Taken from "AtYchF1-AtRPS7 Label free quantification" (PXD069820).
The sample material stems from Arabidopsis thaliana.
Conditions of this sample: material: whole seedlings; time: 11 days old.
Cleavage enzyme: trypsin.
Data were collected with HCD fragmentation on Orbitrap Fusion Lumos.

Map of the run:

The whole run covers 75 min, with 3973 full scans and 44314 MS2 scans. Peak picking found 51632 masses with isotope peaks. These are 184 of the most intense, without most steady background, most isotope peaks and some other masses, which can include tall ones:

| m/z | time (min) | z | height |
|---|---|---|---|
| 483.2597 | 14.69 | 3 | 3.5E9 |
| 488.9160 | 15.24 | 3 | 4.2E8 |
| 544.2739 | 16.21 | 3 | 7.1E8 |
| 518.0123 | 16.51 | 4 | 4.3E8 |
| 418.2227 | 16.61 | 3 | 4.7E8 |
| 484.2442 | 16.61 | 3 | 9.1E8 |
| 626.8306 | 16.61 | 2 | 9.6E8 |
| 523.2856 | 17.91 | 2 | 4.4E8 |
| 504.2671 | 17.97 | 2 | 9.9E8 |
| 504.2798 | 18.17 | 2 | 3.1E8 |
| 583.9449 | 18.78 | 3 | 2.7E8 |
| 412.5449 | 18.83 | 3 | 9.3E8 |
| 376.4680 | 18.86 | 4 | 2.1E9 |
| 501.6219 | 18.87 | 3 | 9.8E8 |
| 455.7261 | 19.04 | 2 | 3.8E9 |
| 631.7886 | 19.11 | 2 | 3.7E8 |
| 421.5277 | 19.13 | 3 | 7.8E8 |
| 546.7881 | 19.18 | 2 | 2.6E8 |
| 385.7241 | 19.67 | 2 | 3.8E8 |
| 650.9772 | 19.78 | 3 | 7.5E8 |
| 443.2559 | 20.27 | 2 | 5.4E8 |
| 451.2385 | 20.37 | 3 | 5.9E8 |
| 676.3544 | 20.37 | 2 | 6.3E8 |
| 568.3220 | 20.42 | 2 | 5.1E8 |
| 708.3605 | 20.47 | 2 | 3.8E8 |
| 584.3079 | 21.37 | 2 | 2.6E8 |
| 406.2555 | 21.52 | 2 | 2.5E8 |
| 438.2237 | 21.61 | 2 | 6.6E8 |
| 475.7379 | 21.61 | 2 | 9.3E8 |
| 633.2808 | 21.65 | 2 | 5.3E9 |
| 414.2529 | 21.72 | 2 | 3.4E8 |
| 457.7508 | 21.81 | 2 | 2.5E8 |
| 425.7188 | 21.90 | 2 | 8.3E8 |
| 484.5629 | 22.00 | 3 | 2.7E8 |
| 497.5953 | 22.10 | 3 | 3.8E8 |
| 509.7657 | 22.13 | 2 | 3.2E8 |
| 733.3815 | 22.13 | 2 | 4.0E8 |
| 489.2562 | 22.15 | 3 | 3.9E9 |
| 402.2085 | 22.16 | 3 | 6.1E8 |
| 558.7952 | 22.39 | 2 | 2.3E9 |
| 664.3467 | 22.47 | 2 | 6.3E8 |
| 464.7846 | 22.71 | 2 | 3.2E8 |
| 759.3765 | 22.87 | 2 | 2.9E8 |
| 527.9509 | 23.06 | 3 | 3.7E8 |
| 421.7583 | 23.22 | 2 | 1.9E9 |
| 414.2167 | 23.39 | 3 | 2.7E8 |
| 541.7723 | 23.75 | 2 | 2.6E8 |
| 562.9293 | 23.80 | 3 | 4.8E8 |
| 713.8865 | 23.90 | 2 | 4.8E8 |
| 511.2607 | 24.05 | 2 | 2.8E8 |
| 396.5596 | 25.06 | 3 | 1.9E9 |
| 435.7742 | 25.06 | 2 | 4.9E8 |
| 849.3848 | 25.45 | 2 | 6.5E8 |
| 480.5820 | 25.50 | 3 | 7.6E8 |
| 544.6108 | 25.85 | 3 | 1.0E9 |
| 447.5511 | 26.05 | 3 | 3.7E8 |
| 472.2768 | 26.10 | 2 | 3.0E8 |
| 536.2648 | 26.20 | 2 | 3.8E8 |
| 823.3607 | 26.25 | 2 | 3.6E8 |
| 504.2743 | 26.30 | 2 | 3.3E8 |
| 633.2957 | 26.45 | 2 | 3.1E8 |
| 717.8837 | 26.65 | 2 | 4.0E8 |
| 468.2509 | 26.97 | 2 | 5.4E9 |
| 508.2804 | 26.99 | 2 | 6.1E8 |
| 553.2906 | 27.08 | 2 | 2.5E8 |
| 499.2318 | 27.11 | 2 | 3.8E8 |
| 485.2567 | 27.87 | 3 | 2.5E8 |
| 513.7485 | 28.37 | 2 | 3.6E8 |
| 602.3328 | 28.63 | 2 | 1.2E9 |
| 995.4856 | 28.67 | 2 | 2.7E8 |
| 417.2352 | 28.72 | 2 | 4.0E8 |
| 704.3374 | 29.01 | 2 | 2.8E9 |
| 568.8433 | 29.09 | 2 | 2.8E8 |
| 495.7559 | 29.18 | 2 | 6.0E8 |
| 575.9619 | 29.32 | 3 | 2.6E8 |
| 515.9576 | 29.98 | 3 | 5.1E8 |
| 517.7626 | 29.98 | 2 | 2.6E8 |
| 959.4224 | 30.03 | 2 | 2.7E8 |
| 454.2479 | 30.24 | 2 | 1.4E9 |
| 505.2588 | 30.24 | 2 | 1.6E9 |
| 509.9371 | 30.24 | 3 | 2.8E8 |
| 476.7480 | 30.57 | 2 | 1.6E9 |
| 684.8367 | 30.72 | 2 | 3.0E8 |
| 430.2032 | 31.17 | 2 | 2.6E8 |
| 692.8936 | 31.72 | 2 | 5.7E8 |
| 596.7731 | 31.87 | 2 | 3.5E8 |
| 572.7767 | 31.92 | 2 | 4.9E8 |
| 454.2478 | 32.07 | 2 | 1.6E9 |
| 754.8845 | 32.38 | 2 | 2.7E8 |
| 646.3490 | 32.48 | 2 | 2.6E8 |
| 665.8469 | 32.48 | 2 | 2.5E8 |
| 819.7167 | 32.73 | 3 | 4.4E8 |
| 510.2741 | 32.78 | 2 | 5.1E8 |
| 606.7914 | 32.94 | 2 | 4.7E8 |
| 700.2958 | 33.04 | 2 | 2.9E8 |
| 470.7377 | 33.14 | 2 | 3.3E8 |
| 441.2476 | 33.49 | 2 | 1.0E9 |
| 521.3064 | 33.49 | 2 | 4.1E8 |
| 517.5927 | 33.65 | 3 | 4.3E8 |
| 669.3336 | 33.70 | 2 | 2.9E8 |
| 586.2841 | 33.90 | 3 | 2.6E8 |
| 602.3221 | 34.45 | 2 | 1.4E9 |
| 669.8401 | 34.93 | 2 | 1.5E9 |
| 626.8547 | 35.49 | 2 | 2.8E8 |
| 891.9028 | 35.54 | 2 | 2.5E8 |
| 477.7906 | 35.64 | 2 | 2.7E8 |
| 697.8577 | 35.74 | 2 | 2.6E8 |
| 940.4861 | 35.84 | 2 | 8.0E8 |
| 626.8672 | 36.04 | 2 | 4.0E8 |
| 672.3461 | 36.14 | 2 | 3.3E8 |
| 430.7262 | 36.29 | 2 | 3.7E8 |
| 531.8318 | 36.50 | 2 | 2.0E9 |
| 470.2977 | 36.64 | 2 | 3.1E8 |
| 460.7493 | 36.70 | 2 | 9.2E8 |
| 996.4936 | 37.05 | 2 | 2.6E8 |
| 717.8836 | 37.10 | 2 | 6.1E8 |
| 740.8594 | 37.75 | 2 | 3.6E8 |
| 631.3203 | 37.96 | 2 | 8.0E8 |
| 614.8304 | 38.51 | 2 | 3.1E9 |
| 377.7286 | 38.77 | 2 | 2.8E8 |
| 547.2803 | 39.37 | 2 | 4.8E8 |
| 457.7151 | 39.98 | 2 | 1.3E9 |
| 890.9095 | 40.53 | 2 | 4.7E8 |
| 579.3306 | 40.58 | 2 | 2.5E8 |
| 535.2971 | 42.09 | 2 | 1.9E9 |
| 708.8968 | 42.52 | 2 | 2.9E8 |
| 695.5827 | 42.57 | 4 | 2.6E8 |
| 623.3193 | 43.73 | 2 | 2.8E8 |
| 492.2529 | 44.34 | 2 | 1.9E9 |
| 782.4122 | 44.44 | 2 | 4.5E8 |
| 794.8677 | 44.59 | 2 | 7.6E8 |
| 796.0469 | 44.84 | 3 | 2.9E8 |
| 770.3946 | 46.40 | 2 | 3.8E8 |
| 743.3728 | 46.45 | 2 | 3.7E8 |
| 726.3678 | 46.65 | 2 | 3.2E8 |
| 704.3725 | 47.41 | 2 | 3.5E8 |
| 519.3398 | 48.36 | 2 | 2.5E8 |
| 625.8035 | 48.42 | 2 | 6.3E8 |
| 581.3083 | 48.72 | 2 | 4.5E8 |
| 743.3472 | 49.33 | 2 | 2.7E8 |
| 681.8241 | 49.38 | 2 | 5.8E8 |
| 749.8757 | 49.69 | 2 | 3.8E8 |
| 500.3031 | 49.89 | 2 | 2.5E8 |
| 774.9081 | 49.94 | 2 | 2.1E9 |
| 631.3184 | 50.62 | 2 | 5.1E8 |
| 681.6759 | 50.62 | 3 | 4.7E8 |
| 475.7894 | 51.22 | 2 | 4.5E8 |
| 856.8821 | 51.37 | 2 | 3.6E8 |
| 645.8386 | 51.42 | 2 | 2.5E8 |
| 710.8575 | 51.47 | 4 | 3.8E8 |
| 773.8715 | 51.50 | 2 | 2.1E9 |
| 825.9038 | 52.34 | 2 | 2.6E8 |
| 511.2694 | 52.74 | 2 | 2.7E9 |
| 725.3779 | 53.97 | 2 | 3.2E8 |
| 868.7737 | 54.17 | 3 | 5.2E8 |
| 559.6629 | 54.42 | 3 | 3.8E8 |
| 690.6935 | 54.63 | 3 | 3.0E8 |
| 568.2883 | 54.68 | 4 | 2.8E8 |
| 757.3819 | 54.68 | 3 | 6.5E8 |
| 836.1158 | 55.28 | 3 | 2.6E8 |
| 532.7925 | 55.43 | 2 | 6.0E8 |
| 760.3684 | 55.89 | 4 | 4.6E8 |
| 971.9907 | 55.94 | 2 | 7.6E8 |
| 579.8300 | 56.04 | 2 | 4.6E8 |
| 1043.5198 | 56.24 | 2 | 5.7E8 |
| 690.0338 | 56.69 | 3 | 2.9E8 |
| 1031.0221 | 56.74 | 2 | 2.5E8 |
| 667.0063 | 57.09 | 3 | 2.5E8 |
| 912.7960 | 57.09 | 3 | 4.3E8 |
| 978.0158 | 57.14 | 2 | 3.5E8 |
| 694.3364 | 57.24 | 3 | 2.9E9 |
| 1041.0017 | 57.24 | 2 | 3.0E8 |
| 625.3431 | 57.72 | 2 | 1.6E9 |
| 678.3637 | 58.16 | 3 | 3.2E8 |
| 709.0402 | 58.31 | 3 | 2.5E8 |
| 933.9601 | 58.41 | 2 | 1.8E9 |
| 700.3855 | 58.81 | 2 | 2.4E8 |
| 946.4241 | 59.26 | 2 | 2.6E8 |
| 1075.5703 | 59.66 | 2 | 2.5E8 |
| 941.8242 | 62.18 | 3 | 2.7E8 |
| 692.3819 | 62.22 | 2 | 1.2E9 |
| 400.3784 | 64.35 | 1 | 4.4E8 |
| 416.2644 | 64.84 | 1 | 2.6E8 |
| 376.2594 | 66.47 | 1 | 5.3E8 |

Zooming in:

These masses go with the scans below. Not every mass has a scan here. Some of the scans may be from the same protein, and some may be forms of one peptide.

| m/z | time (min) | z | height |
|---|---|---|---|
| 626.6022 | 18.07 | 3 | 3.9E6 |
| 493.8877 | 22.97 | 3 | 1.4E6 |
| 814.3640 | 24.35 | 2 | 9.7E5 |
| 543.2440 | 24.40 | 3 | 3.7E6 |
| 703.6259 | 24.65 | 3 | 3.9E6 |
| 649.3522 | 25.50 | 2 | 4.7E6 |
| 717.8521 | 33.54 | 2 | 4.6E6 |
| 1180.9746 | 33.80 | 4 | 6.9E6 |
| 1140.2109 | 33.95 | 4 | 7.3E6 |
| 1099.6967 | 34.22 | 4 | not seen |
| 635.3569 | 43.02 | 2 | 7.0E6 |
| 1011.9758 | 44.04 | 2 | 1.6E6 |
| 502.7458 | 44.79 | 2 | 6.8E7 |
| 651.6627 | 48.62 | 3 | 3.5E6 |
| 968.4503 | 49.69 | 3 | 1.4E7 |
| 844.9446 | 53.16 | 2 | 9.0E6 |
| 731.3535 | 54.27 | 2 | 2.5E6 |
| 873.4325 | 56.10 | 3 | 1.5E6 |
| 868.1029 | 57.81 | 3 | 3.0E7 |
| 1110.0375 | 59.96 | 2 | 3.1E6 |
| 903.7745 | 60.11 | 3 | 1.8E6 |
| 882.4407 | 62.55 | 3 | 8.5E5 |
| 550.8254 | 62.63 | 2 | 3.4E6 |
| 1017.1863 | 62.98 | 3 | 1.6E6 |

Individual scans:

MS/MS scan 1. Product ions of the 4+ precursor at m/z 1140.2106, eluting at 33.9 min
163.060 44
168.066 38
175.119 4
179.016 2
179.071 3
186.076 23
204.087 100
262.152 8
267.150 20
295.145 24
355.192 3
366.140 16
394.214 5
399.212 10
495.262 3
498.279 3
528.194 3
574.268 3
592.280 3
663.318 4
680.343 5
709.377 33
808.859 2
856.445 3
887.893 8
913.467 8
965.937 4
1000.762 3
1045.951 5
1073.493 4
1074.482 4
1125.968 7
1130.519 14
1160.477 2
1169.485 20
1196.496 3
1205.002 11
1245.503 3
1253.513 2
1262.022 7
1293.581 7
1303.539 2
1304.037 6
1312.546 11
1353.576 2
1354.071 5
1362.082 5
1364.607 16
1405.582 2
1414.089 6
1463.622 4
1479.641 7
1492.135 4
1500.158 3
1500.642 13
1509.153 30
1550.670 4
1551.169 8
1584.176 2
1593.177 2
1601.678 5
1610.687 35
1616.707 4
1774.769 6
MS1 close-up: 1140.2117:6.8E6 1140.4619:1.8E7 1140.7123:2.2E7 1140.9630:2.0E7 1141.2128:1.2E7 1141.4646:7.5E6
Suggested sequence: FFVTN(+1540.53)ASC(+57.02)C(+57.02)GVGTHDAYGC(+57.02)GFPNVHSR
Posterior probability: 0.90
Competing matches: -
Source protein: Inactive GDSL esterase/lipase-like protein 23 (GLL23, Q8W4H8)
Fragment annotation:
  168.066 oxonium HexNAc-2H2O
  175.119 y1
  186.076 oxonium HexNAc-H2O
  204.087 oxonium HexNAc
  262.152 y2
  267.150 a2
  295.145 b2
  355.192 y6(2+)
  366.140 oxonium HexHexNAc
  394.214 b3
  399.212 y3
  495.262 b4
  498.279 y4
  528.194 oxonium Hex2HexNAc
  592.280 b5-NH3
  663.318 b6-NH3
  680.343 b6
  709.377 y6
  808.859 y14(2+)
  856.445 y7
  887.893 y16(2+)
  913.467 y8
  965.937 y18(2+)
  1045.951 y19(2+)
  1073.493 y9
  1125.968 y20(2+)
  1130.519 y10
  1160.477 y21-H2O(2+)
  1169.485 y21(2+)
  1196.496 y22-NH3(2+)
  1205.002 y22(2+)
  1253.513 y23-NH3(2+)
  1262.022 y23(2+)
  1293.581 y11
  1303.539 y24-H2O(2+)
  1304.037 y24-NH3(2+)
  1312.546 y24(2+)
  1353.576 y25-NH3(2+)
  1354.071 y25-NH3(2+) M+1
  1362.082 y25(2+)
  1479.641 y13
  1509.153 Y0(2+)
  1610.687 Y1(2+)
  1616.707 y14
  1774.769 y16

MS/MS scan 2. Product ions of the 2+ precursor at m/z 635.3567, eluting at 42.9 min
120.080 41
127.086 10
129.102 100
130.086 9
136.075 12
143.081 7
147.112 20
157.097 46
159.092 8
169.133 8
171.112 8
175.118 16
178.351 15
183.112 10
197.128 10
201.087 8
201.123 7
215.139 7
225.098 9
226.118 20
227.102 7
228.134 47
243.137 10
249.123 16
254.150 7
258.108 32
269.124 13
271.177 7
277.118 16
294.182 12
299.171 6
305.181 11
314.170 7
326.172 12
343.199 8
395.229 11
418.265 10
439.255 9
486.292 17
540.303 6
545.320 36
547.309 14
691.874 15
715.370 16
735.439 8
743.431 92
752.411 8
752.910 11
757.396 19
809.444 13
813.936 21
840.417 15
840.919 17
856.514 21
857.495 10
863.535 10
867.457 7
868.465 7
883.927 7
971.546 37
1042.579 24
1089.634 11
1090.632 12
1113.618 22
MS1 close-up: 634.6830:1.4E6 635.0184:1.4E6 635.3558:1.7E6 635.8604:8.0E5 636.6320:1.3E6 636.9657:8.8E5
Suggested sequence: GVAADLPVELTGK
Posterior probability: 0.99
Competing matches: -
Source protein: Methionine aminopeptidase (AT9943_LOCUS1132, A0A7G2DUE0)
Fragment annotation:
  129.102 a2
  130.086 y1-NH3
  143.081 int AA
  147.112 y1
  157.097 b2
  169.133 int PV-CO
  171.112 int VA
  197.128 int PV
  215.139 int LT
  228.134 b3
  258.108 int AAD
  271.177 a4
  299.171 b4
  305.181 y3
  326.172 int DLP
  418.265 y4
  439.255 int LPVE
  540.303 int PVELT
  547.309 y5
  743.431 y7
  856.514 y8
  971.546 y9
  1042.579 y10
  1113.618 y11

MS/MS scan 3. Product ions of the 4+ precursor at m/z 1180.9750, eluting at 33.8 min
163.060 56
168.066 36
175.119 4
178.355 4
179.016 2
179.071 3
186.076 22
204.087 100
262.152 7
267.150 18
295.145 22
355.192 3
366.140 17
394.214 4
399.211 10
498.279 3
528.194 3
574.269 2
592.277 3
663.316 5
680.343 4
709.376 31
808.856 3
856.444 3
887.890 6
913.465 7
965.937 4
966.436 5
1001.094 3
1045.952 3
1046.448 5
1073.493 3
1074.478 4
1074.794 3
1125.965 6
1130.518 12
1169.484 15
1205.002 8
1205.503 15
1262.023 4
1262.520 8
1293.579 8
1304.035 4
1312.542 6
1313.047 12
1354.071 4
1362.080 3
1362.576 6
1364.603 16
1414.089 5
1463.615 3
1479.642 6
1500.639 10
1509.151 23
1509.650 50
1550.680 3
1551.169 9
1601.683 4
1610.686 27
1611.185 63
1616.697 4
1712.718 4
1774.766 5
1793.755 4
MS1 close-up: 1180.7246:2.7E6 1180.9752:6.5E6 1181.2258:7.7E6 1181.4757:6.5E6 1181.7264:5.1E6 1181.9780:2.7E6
Suggested sequence: FFVTN(+1702.58)ASC(+57.02)C(+57.02)GVGTHDAYGC(+57.02)GFPNVHSR isolated at M+1
Posterior probability: 0.90
Competing matches: -
Source protein: Inactive GDSL esterase/lipase-like protein 23 (GLL23, Q8W4H8)
Fragment annotation:
  168.066 oxonium HexNAc-2H2O
  175.119 y1
  186.076 oxonium HexNAc-H2O
  204.087 oxonium HexNAc
  262.152 y2
  267.150 a2
  295.145 b2
  355.192 y6(2+)
  366.140 oxonium HexHexNAc
  394.214 b3
  399.211 y3
  498.279 y4
  528.194 oxonium Hex2HexNAc
  592.277 b5-NH3
  663.316 b6-NH3
  680.343 b6
  709.376 y6
  808.856 y14(2+)
  856.444 y7
  887.890 y16(2+)
  913.465 y8
  965.937 y18(2+)
  966.436 y18(2+) M+1
  1045.952 y19(2+)
  1046.448 y19(2+) M+1
  1073.493 y9
  1125.965 y20(2+)
  1130.518 y10
  1169.484 y21(2+)
  1205.002 y22(2+)
  1205.503 y22(2+) M+1
  1262.023 y23(2+)
  1262.520 y23(2+) M+1
  1293.579 y11
  1304.035 y24-NH3(2+)
  1312.542 y24(2+)
  1313.047 y24(2+) M+1
  1362.080 y25(2+)
  1362.576 y25(2+) M+1
  1479.642 y13
  1509.151 Y0(2+)
  1509.650 Y0(2+) M+1
  1610.686 Y1(2+)
  1611.185 Y1(2+) M+1
  1616.697 y14
  1774.766 y16

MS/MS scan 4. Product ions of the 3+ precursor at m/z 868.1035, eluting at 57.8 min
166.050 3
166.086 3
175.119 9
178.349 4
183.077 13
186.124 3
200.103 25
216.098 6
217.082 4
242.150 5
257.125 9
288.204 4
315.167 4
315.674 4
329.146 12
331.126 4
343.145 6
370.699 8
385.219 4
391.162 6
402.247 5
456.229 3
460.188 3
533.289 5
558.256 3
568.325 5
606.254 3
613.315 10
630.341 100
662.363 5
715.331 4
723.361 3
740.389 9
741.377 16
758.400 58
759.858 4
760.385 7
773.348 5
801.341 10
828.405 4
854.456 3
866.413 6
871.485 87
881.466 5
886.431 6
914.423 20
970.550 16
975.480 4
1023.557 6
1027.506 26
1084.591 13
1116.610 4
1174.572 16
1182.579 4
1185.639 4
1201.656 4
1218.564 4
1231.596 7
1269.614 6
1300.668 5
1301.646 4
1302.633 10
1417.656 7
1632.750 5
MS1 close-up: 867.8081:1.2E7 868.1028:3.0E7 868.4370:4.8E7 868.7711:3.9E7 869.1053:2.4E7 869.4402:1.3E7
Suggested sequence: AQEMFGHLLFGADTNVIQPMNIR
Posterior probability: 0.99
Competing matches: -
Source protein: Inactive GDSL esterase/lipase-like protein 23 (GLL23, Q8W4H8)
Fragment annotation:
  175.119 y1
  183.077 b2-NH3
  200.103 b2
  216.098 int TN
  217.082 int DT
  242.150 int IQ
  288.204 y2
  315.167 int TNV
  315.674 y5(2+)
  329.146 b3
  331.126 int DTN
  343.145 int PMN
  385.219 y3-NH3
  391.162 int FGAD
  402.247 y3
  456.229 int PMNI
  460.188 b4
  533.289 y4
  613.315 y5-NH3
  630.341 y5
  741.377 y6-NH3
  758.400 y6
  759.858 b14(2+)
  801.341 b7
  854.456 y7-NH3
  866.413 b16(2+)
  871.485 y7
  886.431 a8
  914.423 b8
  970.550 y8
  1027.506 b9
  1084.591 y9
  1174.572 b10
  1185.639 y10
  1231.596 b11
  1300.668 y11
  1301.646 parent(2+)
  1302.633 b12
  1417.656 b13
  1632.750 b15

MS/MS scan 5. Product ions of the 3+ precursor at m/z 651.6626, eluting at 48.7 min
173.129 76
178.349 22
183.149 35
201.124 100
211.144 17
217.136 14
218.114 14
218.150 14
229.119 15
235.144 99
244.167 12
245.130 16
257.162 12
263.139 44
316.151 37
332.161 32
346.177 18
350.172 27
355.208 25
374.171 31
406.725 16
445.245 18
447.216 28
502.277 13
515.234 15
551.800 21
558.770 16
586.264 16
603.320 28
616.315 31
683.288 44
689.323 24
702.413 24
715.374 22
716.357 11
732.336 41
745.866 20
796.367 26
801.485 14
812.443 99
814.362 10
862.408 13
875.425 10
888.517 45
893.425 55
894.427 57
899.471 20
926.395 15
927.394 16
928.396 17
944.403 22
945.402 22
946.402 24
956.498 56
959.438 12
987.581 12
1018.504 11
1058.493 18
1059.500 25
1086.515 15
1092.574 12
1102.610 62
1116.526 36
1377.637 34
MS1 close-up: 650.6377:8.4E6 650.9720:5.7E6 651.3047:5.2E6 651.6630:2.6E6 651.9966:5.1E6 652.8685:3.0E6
Suggested sequence: VYSLIGGFC(+57.02)GSPVNFHAK
Posterior probability: 0.99
Competing matches: -
Source protein: Puromycin-sensitive aminopeptidase (MPA1, Q8H0S9)
Fragment annotation:
  201.124 y2-NH3
  218.150 y2
  235.144 a2
  245.130 b2-H2O
  263.139 b2
  332.161 b3-H2O
  350.172 b3
  355.208 y3
  406.725 y7(2+)
  445.245 b4-H2O
  502.277 y4
  558.770 y10(2+)
  616.315 y5
  689.323 y13(2+)
  745.866 y14(2+)
  812.443 y7
  899.471 y8
  956.498 y9
  1116.526 y10
  1377.637 y13
Probably co-isolated: DLSLC(+57.02)HSMIPLGSC(+57.02)TMK, charge 3, m/z 650.64; its peaks: b2 229.119, b3 316.151, y6 683.288, y7 796.367, y8 893.425, b8 944.403

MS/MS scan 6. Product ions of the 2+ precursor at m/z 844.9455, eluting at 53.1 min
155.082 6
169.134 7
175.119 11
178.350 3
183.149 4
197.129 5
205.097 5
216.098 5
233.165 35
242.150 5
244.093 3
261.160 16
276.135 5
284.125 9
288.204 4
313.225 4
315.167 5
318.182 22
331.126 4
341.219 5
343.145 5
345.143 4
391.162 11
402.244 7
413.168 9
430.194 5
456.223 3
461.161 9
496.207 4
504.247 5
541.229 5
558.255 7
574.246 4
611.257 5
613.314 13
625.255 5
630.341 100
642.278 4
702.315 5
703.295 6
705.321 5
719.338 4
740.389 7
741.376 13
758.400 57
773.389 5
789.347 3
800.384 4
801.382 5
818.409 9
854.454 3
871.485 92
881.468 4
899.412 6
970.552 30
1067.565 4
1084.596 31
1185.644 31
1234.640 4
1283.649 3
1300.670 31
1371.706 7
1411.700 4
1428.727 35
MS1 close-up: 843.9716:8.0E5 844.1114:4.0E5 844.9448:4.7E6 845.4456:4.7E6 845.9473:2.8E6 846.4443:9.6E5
Compared with scan 4, this peptide measures about 913.41 Da lighter. Recurring here: scan 4's y3, y5, y6, y7, y8, y9, y10 and y11. Moved by the same mass: that scan's b10 to 261.160 (b2 here), b11 to 318.182 (b3 here), b13 to 504.247 (b5 here), b15 to 719.338 (b7 here).
Suggested sequence: LFGADTNVIQPMNIR
Posterior probability: 0.99
Competing matches: -
Source protein: Inactive GDSL esterase/lipase-like protein 23 (GLL23, Q8W4H8)
Fragment annotation:
  175.119 y1
  205.097 int FG
  216.098 int TN
  233.165 a2
  242.150 int IQ
  244.093 int GAD
  261.160 b2
  276.135 int FGA
  288.204 y2
  315.167 int TNV
  318.182 b3
  331.126 int DTN
  341.219 int VIQ
  343.145 int PMN
  345.143 int GADT
  391.162 int FGAD
  402.244 y3
  430.194 int DTNV
  504.247 b5
  613.314 y5-NH3
  630.341 y5
  702.315 b7-NH3
  719.338 b7
  741.376 y6-NH3
  758.400 y6
  801.382 b8-NH3
  818.409 b8
  854.454 y7-NH3
  871.485 y7
  970.552 y8
  1067.565 y9-NH3
  1084.596 y9
  1185.644 y10
  1283.649 y11-NH3
  1300.670 y11
  1371.706 y12
  1411.700 y13-NH3
  1428.727 y13

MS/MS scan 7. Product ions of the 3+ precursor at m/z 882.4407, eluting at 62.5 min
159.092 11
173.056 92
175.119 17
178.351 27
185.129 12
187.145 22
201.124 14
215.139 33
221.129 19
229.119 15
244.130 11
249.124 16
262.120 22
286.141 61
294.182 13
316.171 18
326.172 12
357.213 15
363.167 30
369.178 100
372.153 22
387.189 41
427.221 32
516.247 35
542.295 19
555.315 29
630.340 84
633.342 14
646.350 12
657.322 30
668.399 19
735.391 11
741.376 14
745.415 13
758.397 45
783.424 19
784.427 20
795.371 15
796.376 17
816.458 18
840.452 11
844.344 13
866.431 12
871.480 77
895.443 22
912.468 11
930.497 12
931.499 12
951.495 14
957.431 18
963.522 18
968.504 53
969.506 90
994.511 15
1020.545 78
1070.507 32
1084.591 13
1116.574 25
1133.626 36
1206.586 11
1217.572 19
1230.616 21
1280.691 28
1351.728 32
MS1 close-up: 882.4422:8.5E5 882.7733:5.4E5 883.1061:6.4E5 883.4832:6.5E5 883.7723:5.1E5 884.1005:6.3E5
Suggested sequence: (+43.01)-AQEMFGHLLFGADTNVIQPMNIR
Posterior probability: 0.35
Competing matches: -
Source protein: Inactive GDSL esterase/lipase-like protein 23 (GLL23, Q8W4H8), if the peptide is right
Fragment annotation:
  175.119 y1
  372.153 b3
  630.340 y5
  741.376 y6-NH3
  758.397 y6
  844.344 b7
  871.480 y7
  957.431 b8
  1070.507 b9
  1084.591 y9
  1217.572 b10

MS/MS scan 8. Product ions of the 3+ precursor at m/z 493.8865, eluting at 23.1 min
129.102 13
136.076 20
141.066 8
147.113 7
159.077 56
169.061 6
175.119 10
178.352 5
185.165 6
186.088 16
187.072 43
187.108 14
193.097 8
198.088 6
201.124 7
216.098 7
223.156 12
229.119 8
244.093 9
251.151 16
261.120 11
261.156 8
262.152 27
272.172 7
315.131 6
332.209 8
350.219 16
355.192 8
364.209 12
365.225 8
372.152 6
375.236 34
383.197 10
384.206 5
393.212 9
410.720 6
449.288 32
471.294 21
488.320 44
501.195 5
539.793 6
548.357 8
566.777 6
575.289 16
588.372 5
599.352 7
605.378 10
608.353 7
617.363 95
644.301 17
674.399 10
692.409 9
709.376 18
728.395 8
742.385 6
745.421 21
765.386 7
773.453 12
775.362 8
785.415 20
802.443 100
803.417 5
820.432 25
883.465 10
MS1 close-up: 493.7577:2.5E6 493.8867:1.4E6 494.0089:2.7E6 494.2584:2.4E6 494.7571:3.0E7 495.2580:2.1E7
Suggested sequence: DAYGC(+57.02)GFPNVHSR
Posterior probability: 0.50
Competing matches: -
Source protein: Inactive GDSL esterase/lipase-like protein 23 (GLL23, Q8W4H8), if the peptide is right
Fragment annotation:
  136.076 immonium Y
  159.077 a2
  169.061 b2-H2O
  175.119 y1
  187.072 b2
  262.152 y2
  355.192 y6(2+)
  709.376 y6

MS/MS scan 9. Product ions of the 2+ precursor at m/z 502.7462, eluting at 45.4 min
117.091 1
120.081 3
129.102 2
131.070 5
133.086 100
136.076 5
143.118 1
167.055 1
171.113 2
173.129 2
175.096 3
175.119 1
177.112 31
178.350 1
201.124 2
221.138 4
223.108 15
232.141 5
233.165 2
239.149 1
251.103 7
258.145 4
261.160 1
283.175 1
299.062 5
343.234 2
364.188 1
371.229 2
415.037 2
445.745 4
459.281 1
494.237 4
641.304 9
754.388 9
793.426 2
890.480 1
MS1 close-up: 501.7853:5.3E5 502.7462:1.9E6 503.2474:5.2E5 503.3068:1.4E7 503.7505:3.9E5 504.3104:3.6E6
Suggested sequence: SYLFFDGR
Posterior probability: 0.99
Competing matches: -
Source protein: Inactive GDSL esterase/lipase-like protein 23 (GLL23, Q8W4H8)
Fragment annotation:
  120.081 immonium F
  136.076 immonium Y
  175.119 y1
  223.108 a2
  232.141 y2
  251.103 b2
  364.188 b3
  494.237 y4
  641.304 y5
  754.388 y6

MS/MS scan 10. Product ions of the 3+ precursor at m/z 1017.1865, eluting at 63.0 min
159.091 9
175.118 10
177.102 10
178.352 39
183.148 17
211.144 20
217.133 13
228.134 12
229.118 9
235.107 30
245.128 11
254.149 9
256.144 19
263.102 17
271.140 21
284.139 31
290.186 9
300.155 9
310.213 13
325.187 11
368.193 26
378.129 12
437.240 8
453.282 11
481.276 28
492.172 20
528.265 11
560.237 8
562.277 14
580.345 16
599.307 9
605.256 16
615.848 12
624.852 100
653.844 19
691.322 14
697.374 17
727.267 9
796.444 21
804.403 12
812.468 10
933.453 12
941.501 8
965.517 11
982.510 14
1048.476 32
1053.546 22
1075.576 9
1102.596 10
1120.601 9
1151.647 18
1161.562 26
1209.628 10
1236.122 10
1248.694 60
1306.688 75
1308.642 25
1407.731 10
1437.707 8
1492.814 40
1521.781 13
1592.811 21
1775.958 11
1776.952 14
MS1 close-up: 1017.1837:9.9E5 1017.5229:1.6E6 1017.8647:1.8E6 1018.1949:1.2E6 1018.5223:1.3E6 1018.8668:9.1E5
Suggested sequence: DFDNIAEVELGAPWPFPPLEATATLAHK
Posterior probability: 0.90
Competing matches: -
Source protein: Plastid-lipid-associated protein 6, chloroplastic (PAP6, Q9LW57)
Fragment annotation:
  159.091 immonium W
  235.107 a2
  263.102 b2
  300.155 int AEV
  378.129 b3
  437.240 int PPLE
  492.172 b4
  605.256 b5
  615.848 y12-H2O(2+)
  624.852 y12(2+)
  812.468 y8
  941.501 y9
  1151.647 y11
  1248.694 y12
  1492.814 y14
  1775.958 y16
  1776.952 y16 M+1

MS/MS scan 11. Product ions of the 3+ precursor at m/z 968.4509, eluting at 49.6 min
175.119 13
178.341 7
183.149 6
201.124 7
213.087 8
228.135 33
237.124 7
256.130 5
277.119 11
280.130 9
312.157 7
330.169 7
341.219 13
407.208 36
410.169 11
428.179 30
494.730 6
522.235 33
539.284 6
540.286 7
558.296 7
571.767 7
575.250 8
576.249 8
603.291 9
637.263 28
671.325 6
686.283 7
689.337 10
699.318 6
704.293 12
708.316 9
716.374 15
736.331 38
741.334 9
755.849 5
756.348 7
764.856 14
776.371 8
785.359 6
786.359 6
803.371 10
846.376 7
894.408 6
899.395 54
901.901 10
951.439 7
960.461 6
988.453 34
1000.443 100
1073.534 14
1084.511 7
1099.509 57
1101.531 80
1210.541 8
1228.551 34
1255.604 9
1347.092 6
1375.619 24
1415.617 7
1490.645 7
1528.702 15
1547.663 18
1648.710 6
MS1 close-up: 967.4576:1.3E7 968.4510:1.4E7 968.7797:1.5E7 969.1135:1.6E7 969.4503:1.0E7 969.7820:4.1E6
Suggested sequence: LPDSFRPSSNPGTGDFEVTYVDDTMR
Posterior probability: 0.90
Competing matches: -
Source protein: Plastid-lipid-associated protein 6, chloroplastic (PAP6, Q9LW57)
Fragment annotation:
  175.119 y1
  183.149 a2
  201.124 int VT
  213.087 int PD
  256.130 int PGT
  277.119 int FE
  312.157 int EVT-H2O
  330.169 int EVT
  407.208 y3
  428.179 int PGTGD
  522.235 y4
  575.250 int PGTGDF
  603.291 int PDSFR
  637.263 y5
  716.374 b6
  736.331 y6
  755.849 b15-H2O(2+)
  756.348 b15-NH3(2+)
  764.856 b15(2+)
  894.408 b17-NH3(2+)
  899.395 y7
  901.901 y16(2+)
  1000.443 y8
  1073.534 a10
  1084.511 b20(2+)
  1099.509 y9
  1101.531 b10
  1210.541 y10-H2O
  1228.551 y10
  1255.604 b12
  1347.092 y24(2+)
  1375.619 y11
  1490.645 y12
  1528.702 b15
  1547.663 y13
  1648.710 y14

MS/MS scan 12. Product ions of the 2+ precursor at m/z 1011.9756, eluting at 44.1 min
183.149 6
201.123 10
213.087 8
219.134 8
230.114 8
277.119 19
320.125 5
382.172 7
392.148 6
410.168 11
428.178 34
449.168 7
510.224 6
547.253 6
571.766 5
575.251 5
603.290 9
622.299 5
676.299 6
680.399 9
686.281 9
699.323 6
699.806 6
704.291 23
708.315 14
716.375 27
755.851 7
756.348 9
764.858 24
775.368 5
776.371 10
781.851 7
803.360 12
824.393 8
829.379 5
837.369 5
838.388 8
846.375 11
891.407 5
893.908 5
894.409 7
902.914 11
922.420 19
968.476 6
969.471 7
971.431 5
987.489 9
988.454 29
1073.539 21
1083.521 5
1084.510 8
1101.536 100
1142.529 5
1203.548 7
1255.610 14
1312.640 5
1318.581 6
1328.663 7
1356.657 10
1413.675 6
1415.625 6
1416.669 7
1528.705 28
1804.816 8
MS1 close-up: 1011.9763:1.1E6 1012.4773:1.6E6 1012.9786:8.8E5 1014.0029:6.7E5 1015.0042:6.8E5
Relative to scan 11, the neutral mass is about 880.39 Da lighter. Shared peaks include scan 11's b6, b10, b12, b15 and b15(2+).
Suggested sequence: LPDSFRPSSNPGTGDFEVT
Posterior probability: 0.99
Competing matches: -
Source protein: Plastid-lipid-associated protein 6, chloroplastic (PAP6, Q9LW57)
Fragment annotation:
  183.149 a2
  201.123 y2-H2O
  213.087 int PD
  219.134 y2
  277.119 int FE
  320.125 int GDF
  392.148 int DFE
  428.178 int PGTGD
  449.168 int GDFE
  575.251 int PGTGDF
  603.290 int PDSFR
  716.375 b6
  755.851 b15-H2O(2+)
  756.348 b15-NH3(2+)
  764.858 b15(2+)
  829.379 b16-H2O(2+)
  838.388 b16(2+)
  893.908 b17-H2O(2+)
  894.409 b17-H2O(2+) M+1
  902.914 b17(2+)
  922.420 y9
  969.471 b9-H2O
  987.489 b9
  1073.539 a10
  1083.521 b10-H2O
  1084.510 b10-NH3
  1101.536 b10
  1255.610 b12
  1328.663 a13
  1356.657 b13
  1413.675 b14
  1528.705 b15
  1804.816 b17

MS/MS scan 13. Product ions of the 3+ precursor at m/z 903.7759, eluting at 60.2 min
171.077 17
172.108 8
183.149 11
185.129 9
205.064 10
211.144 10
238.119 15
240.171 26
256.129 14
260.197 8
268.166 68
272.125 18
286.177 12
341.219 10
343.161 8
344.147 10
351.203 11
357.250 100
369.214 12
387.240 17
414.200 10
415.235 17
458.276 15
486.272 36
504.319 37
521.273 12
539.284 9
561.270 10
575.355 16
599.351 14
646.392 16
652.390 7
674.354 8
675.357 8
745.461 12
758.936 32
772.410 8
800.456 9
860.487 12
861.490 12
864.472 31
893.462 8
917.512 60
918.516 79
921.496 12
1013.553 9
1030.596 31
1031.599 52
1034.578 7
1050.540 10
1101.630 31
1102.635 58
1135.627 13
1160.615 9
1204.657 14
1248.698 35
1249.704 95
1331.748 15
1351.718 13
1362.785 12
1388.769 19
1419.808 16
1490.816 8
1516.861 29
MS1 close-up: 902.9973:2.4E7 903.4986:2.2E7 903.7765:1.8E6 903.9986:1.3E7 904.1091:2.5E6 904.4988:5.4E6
Suggested sequence: AITLPGEGEIMDMMAVADPDAVHAVR
Posterior probability: 0.60
Competing matches: -
Source protein: Puromycin-sensitive aminopeptidase (MPA1, Q8H0S9), if the peptide is right
Fragment annotation:
  185.129 b2
  268.166 b3-H2O
  286.177 b3
  652.390 y6
  864.472 y8
  1050.540 y10
Probably co-isolated: TSTPGIFAIGDVAAFPLK, charge 2, m/z 903.00; its peaks: y2 260.197, y3 357.250, y4 504.319, y5 575.355, y6 646.392, y7 745.461, y8 860.487, y9 917.512, y10 1030.596, y11 1101.630, y12 1248.698

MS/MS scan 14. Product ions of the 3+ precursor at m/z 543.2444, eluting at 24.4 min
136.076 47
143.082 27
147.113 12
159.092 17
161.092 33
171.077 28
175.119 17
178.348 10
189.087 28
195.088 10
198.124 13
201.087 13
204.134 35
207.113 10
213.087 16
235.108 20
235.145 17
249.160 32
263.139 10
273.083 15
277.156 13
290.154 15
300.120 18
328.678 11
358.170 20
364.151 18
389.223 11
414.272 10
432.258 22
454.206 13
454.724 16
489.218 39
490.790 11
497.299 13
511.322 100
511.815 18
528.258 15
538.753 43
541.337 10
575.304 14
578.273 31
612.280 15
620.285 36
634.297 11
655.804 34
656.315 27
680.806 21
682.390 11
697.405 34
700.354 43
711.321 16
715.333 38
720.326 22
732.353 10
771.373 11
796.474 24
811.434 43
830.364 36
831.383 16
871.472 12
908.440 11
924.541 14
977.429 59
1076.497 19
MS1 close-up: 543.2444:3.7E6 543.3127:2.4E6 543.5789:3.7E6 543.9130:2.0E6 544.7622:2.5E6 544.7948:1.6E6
Suggested sequence: STEAYVFDHSNMAR
Posterior probability: 0.99
Competing matches: -
Source protein: Puromycin-sensitive aminopeptidase (MPA1, Q8H0S9)
Fragment annotation:
  136.076 immonium Y
  161.092 a2
  171.077 b2-H2O
  175.119 y1
  189.087 b2
  300.120 b3-H2O
  358.170 y6(2+)
  364.151 int EAY
  489.218 y8(2+)
  538.753 y9(2+)
  578.273 y5
  620.285 y10(2+)
  655.804 y11(2+)
  711.321 y12-H2O(2+)
  715.333 y6
  720.326 y12(2+)
  830.364 y7
  977.429 y8
  1076.497 y9

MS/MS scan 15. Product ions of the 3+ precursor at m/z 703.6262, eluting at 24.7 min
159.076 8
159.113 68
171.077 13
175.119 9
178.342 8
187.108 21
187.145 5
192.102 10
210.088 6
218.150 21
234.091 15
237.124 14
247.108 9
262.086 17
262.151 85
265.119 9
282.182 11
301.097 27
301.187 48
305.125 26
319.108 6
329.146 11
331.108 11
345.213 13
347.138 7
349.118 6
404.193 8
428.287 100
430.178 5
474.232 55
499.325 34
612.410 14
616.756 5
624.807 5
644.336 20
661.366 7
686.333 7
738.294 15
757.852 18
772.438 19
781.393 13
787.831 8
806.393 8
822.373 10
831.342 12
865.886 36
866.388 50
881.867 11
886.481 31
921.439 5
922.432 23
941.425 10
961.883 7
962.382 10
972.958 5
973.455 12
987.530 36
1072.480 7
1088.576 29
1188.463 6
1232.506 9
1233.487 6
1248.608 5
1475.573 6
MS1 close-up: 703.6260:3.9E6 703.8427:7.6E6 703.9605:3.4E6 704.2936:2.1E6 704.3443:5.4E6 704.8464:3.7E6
Suggested sequence: SVC(+57.02)TSVNEC(+57.02)MC(+57.02)HGIPDSR
Posterior probability: 0.99
Competing matches: -
Source protein: Methionine aminopeptidase (AT9943_LOCUS1132, A0A7G2DUE0)
Fragment annotation:
  159.113 a2
  175.119 y1
  187.108 b2
  262.151 y2
  331.108 int C(+57.02)TS-H2O
  347.138 b3
  349.118 int C(+57.02)TS
  430.178 b4-H2O
  474.232 y4
  616.756 y10(2+)
  644.336 y6
  738.294 y12(2+)
  781.393 y7
  787.831 y13(2+)
  831.342 y14(2+)
  881.867 y15(2+)
  941.425 y8
  961.883 y16(2+)
  962.382 y16(2+) M+1
  1072.480 y9
  1232.506 y10
  1475.573 y12

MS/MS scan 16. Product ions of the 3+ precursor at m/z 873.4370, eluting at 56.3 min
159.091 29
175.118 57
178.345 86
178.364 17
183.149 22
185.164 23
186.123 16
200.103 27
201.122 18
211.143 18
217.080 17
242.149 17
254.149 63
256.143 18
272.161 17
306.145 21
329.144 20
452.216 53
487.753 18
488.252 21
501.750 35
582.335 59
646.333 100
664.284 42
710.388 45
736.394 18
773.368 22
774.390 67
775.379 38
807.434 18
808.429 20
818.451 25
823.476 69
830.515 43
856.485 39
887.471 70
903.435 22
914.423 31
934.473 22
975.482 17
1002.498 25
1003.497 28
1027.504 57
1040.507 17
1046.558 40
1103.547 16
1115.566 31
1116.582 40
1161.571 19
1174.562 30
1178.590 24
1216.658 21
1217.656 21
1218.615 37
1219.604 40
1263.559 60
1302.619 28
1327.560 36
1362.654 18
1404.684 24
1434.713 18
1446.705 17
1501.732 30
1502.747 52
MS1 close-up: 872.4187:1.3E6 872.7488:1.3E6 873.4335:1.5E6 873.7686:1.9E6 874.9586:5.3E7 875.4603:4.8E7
Compared with scan 4, the neutral mass is about 16.00 Da heavier. Recurring here: that scan's b2, b3, b8, b9, b10, b12 and y1. Moved by the same mass: that scan's y5 to 646.333, y6 to 774.390, y7 to 887.471.
Suggested sequence: AQEMFGHLLFGADTNVIQPM(+15.99)NIR
Posterior probability: 0.99
Competing matches: -
Source protein: Inactive GDSL esterase/lipase-like protein 23 (GLL23, Q8W4H8)
Fragment annotation:
  175.118 y1
  200.103 b2
  329.144 b3
  582.335 y5-CH4SO
  646.333 y5
  664.284 b6
  710.388 y6-CH4SO
  774.390 y6
  823.476 y7-CH4SO
  887.471 y7
  914.423 b8
  1027.504 b9
  1174.562 b10
  1302.619 b12

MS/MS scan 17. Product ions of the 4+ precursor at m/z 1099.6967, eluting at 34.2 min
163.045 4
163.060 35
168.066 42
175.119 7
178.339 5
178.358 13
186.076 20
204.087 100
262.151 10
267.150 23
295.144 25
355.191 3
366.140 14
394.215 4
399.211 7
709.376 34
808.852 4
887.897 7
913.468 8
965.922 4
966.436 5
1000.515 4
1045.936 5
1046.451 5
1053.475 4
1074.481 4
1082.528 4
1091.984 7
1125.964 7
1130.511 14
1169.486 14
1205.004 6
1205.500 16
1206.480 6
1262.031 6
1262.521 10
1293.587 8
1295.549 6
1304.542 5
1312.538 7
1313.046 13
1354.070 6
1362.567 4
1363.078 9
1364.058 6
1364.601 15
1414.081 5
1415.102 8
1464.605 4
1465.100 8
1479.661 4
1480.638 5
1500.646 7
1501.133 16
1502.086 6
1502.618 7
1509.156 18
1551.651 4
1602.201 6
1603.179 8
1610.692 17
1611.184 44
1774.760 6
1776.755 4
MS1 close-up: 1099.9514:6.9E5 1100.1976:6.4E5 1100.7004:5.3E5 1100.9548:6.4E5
Suggested sequence: FFVTN(+1378.48)ASC(+57.02)C(+57.02)GVGTHDAYGC(+57.02)GFPNVHSR
Posterior probability: 0.90
Competing matches: -
Source protein: Inactive GDSL esterase/lipase-like protein 23 (GLL23, Q8W4H8)
Fragment annotation:
  168.066 oxonium HexNAc-2H2O
  175.119 y1
  186.076 oxonium HexNAc-H2O
  204.087 oxonium HexNAc
  262.151 y2
  267.150 a2
  295.144 b2
  355.191 y6(2+)
  366.140 oxonium HexHexNAc
  394.215 b3
  399.211 y3
  709.376 y6
  808.852 y14(2+)
  887.897 y16(2+)
  913.468 y8
  965.922 y18(2+)
  1045.936 y19(2+)
  1125.964 y20(2+)
  1130.511 y10
  1169.486 y21(2+)
  1205.004 y22(2+)
  1262.031 y23(2+)
  1293.587 y11
  1312.538 y24(2+)
  1313.046 y24(2+) M+1
  1364.601 y12
  1479.661 y13
  1509.156 Y0(2+)
  1610.692 Y1(2+)
  1611.184 Y1(2+) M+1
  1774.760 y16

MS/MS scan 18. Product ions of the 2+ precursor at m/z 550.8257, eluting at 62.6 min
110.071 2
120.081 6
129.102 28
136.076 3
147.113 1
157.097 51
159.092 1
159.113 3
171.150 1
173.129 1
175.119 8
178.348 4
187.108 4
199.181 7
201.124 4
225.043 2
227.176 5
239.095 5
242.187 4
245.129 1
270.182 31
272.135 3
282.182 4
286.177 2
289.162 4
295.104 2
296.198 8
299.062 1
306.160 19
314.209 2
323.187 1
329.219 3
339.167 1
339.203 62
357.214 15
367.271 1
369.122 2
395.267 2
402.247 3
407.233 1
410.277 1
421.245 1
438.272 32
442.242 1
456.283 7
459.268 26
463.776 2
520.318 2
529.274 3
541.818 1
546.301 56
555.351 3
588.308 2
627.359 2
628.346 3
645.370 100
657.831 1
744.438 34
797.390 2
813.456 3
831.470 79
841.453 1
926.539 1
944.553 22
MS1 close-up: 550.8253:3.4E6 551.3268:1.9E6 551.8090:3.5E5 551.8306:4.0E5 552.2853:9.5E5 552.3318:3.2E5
Suggested sequence: (+43.01)-LLSVVSGLNR
Posterior probability: 0.90
Competing matches: -
Source protein: Plastid-lipid-associated protein 6, chloroplastic (PAP6, Q9LW57)
Fragment annotation:
  129.102 a1
  157.097 b1
  159.113 int SV-CO
  173.129 int LS-CO
  175.119 y1
  187.108 int SV
  201.124 int LS
  242.187 a2
  270.182 b2
  272.135 y2-NH3
  286.177 int SVV
  289.162 y2
  323.187 y6(2+)
  329.219 a3
  339.203 b3-H2O
  357.214 b3
  402.247 y3
  407.233 y8-H2O(2+)
  438.272 b4-H2O
  442.242 y4-NH3
  456.283 b4
  459.268 y4
  463.776 y9-H2O(2+)
  529.274 y5-NH3
  541.818 parent-H2O(2+)
  546.301 y5
  555.351 b5
  627.359 y6-H2O
  628.346 y6-NH3
  645.370 y6
  744.438 y7
  813.456 y8-H2O
  831.470 y8
  926.539 b9
  944.553 y9

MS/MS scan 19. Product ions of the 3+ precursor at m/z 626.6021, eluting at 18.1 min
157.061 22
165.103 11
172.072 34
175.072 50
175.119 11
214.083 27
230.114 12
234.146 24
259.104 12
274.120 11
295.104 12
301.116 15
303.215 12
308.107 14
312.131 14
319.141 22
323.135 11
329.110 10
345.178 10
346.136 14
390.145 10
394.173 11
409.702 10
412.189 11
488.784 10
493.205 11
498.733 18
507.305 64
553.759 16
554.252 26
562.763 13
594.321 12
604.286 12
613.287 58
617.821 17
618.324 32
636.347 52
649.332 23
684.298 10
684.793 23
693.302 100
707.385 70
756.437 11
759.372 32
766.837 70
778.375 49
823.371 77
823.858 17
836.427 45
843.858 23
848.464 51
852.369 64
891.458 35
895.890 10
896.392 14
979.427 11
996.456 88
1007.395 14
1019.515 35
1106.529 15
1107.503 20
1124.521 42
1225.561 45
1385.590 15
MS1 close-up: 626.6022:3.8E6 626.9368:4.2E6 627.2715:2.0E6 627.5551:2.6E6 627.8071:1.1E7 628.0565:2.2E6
Suggested sequence: SSGNFC(+57.02)TQC(+57.02)EAEGFRK
Posterior probability: 0.99
Competing matches: -
Source protein: Puromycin-sensitive aminopeptidase (MPA1, Q8H0S9)
Fragment annotation:
  157.061 b2-H2O
  172.072 int GN
  175.072 b2
  214.083 b3-H2O
  230.114 int TQ
  259.104 int SGN
  303.215 y2
  308.107 int FC(+57.02)
  319.141 int GNF
  329.110 b4-NH3
  346.136 b4
  390.145 int C(+57.02)TQ
  493.205 b5
  498.733 y8(2+)
  507.305 y4
  553.759 y9-H2O(2+)
  554.252 y9-NH3(2+)
  562.763 y9(2+)
  604.286 y10-H2O(2+)
  613.287 y10(2+)
  636.347 y5
  684.298 y11-H2O(2+)
  684.793 y11-NH3(2+)
  693.302 y11(2+)
  707.385 y6
  766.837 y12(2+)
  823.858 y13(2+)
  836.427 y7
  843.858 y14-NH3(2+)
  852.369 y14(2+)
  895.890 y15(2+)
  896.392 y15(2+) M+1
  979.427 y8-NH3
  996.456 y8
  1124.521 y9
  1225.561 y10
  1385.590 y11

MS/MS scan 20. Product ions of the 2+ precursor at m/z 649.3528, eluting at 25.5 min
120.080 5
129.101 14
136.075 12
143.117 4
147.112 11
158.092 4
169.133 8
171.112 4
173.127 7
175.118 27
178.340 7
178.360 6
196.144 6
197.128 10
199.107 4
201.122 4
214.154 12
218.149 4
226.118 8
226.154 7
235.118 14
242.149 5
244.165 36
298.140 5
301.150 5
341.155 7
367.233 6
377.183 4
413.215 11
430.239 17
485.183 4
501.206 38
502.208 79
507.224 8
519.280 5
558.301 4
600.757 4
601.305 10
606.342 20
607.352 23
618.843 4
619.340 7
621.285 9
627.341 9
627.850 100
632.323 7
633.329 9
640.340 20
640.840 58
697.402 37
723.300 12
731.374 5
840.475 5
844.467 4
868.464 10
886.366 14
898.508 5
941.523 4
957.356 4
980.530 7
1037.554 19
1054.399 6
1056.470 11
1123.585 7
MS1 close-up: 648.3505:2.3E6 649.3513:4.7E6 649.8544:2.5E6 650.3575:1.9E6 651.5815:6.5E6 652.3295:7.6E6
Suggested sequence: (+43.01)-SLGGSRPGLPTGR
Posterior probability: 0.40
Competing matches: -
Source protein: Plastid-lipid-associated protein 6, chloroplastic (PAP6, Q9LW57), if the peptide is right
Fragment annotation:
  158.092 y1-NH3
  175.118 y1
  226.118 b2-H2O
  301.150 b3
  413.215 y4-NH3
  430.239 y4
  519.280 y11-NH3(2+)
  601.305 b6
  640.840 parent-NH3(2+)
  697.402 y7
  868.464 b9
  980.530 y10-NH3
  1037.554 y11-NH3
  1123.585 b12

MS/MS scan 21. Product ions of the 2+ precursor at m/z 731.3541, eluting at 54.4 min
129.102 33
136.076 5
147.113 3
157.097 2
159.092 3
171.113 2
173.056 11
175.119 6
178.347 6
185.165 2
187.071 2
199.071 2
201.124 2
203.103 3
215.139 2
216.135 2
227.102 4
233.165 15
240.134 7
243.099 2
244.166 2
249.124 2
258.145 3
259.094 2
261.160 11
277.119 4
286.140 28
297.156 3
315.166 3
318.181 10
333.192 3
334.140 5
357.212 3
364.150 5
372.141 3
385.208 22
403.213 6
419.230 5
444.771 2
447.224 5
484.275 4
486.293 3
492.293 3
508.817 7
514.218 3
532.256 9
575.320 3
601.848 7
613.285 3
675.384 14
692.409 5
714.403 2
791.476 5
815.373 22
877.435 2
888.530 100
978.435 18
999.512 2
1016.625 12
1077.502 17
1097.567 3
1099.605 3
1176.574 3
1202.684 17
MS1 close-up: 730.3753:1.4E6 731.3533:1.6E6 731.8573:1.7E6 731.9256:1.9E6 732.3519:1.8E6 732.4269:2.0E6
Suggested sequence: (+43.01)-ELVVYPADEPMR
Posterior probability: 0.90
Competing matches: -
Source protein: Inactive GDSL esterase/lipase-like protein 23 (GLL23, Q8W4H8)
Fragment annotation:
  136.076 immonium Y
  173.056 b1
  175.119 y1
  258.145 a2
  286.140 b2
  357.212 a3
  385.208 b3
  403.213 y3
  484.275 b4
  532.256 y4
  815.373 y7
  978.435 y8
  1077.502 y9
  1176.574 y10

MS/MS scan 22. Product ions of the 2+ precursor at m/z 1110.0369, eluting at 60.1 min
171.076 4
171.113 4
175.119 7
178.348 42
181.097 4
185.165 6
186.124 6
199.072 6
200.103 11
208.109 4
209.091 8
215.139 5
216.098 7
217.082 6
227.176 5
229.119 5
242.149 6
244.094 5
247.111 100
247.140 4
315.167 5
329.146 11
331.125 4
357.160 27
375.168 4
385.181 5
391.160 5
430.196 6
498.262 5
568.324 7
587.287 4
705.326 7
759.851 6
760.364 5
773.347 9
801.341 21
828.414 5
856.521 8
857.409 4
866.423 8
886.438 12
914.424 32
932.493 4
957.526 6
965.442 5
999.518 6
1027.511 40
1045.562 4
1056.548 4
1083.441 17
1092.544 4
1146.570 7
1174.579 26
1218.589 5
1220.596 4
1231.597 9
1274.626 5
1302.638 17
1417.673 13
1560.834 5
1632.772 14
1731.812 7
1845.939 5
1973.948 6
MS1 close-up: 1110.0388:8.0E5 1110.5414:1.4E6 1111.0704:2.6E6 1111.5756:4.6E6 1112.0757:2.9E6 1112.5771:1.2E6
Against scan 4, the neutral mass is about 383.23 Da lighter. Recurring here: that scan's b9, b10, b11, b12, b13, b14(2+), b15 and b16(2+). Moved by the same mass: that scan's y5 to 247.111 (y2 here), y6 to 375.168 (y3 here).
Suggested sequence: AQEMFGHLLFGADTNVIQPM
Posterior probability: 0.99
Competing matches: -
Source protein: Inactive GDSL esterase/lipase-like protein 23 (GLL23, Q8W4H8)
Fragment annotation:
  199.072 int DT-H2O
  200.103 b2
  216.098 int TN
  217.082 int DT
  227.176 int LL
  242.149 int IQ
  244.094 int GAD
  247.111 y2
  315.167 int TNV
  329.146 b3
  331.125 int DTN
  357.160 y3-H2O
  375.168 y3
  391.160 int FGAD
  430.196 int DTNV
  759.851 b14(2+)
  773.347 a7
  801.341 b7
  857.409 b16-H2O(2+)
  866.423 b16(2+)
  914.424 b8
  999.518 a9
  1027.511 b9
  1174.579 b10
  1231.597 b11
  1302.638 b12
  1417.673 b13
  1632.772 b15
  1731.812 b16

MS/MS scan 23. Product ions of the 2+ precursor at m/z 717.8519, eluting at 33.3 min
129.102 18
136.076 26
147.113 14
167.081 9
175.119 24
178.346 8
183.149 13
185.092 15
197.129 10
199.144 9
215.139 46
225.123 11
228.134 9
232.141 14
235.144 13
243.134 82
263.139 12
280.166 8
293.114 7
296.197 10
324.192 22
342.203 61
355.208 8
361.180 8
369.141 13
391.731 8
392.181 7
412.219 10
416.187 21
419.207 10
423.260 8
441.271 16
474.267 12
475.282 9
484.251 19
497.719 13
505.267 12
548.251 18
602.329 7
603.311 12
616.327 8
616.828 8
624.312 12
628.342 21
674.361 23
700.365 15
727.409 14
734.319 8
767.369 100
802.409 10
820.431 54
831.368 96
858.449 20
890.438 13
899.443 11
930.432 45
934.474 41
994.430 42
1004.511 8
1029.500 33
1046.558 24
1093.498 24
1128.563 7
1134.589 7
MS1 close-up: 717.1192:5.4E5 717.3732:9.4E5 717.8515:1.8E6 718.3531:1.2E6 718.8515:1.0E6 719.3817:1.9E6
Suggested sequence: ELVVYPADEPM(+15.99)R
Posterior probability: 0.99
Competing matches: -
Source protein: Inactive GDSL esterase/lipase-like protein 23 (GLL23, Q8W4H8)
Fragment annotation:
  136.076 immonium Y
  175.119 y1
  199.144 int VV
  215.139 a2
  225.123 b2-H2O
  235.144 int VY-CO
  243.134 b2
  263.139 int VY
  324.192 b3-H2O
  342.203 b3
  355.208 y3-CH4SO
  416.187 y7(2+)
  419.207 y3
  423.260 b4-H2O
  441.271 b4
  484.251 y4-CH4SO
  497.719 y8(2+)
  548.251 y4
  734.319 y6
  767.369 y7-CH4SO
  831.368 y7
  930.432 y8-CH4SO
  994.430 y8
  1029.500 y9-CH4SO
  1093.498 y9
  1128.563 y10-CH4SO

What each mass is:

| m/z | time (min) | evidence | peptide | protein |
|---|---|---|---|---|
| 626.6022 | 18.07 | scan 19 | SSGNFC(+57.02)TQC(+57.02)EAEGFRK | MPA1 |
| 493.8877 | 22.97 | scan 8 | DAYGC(+57.02)GFPNVHSR (uncertain) | GLL23, if the peptide is right |
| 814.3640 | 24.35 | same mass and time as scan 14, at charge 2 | STEAYVFDHSNMAR | MPA1 |
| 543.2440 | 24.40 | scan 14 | STEAYVFDHSNMAR | MPA1 |
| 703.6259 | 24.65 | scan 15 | SVC(+57.02)TSVNEC(+57.02)MC(+57.02)HGIPDSR | Methionine aminopeptidase (A0A7G2DUE0) |
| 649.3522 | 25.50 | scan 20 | (+43.01)-SLGGSRPGLPTGR (only a guess) | PAP6, if the peptide is right |
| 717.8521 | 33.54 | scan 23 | ELVVYPADEPM(+15.99)R | GLL23 |
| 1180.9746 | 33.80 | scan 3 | FFVTN(+1702.58)ASC(+57.02)C(+57.02)GVGTHDAYGC(+57.02)GFPNVHSR isolated at M+1 | GLL23 |
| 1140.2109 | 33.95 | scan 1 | FFVTN(+1540.53)ASC(+57.02)C(+57.02)GVGTHDAYGC(+57.02)GFPNVHSR | GLL23 |
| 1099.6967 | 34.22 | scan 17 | FFVTN(+1378.48)ASC(+57.02)C(+57.02)GVGTHDAYGC(+57.02)GFPNVHSR | GLL23 |
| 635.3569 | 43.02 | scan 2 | GVAADLPVELTGK | Methionine aminopeptidase (A0A7G2DUE0) |
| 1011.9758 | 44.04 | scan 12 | LPDSFRPSSNPGTGDFEVT | PAP6 |
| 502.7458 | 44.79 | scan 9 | SYLFFDGR | GLL23 |
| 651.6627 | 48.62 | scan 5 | VYSLIGGFC(+57.02)GSPVNFHAK | MPA1 |
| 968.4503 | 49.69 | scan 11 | LPDSFRPSSNPGTGDFEVTYVDDTMR | PAP6 |
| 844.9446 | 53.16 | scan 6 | LFGADTNVIQPMNIR | GLL23 |
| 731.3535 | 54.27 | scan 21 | (+43.01)-ELVVYPADEPMR | GLL23 |
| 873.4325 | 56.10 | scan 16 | AQEMFGHLLFGADTNVIQPM(+15.99)NIR | GLL23 |
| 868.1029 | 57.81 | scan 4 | AQEMFGHLLFGADTNVIQPMNIR | GLL23 |
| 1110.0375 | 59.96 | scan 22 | AQEMFGHLLFGADTNVIQPM | GLL23 |
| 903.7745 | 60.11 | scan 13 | AITLPGEGEIMDMMAVADPDAVHAVR (uncertain) | MPA1, if the peptide is right |
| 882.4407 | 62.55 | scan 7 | (+43.01)-AQEMFGHLLFGADTNVIQPMNIR (only a guess) | GLL23, if the peptide is right |
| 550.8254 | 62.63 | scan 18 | (+43.01)-LLSVVSGLNR | PAP6 |
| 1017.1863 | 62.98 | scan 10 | DFDNIAEVELGAPWPFPPLEATATLAHK | PAP6 |

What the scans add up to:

- Scans 1, 3, 4, 6, 9, 16, 17, 21, 22 and 23: 6 peptides of Inactive GDSL esterase/lipase-like protein 23 (GLL23, Q8W4H8). These scans cover residues 284-310, 317-324 and 330-364 of its 386 residues. Scans 7 and 8 may belong here too.
- Scans 2 and 15: 2 peptides of Methionine aminopeptidase (AT9943_LOCUS1132, A0A7G2DUE0). These scans cover residues 188-205 and 578-590 of its 618 residues.
- Scans 5, 14 and 19: 3 peptides of Puromycin-sensitive aminopeptidase (MPA1, Q8H0S9). These scans cover residues 116-131, 677-690 and 795-812 of its 883 residues. Scan 13 may belong here too.
- Scans 10, 11, 12 and 18: 4 peptides of Plastid-lipid-associated protein 6, chloroplastic (PAP6, Q9LW57). These scans cover residues 91-100, 182-209 and 244-269 of its 284 residues. Scan 20 may belong here too.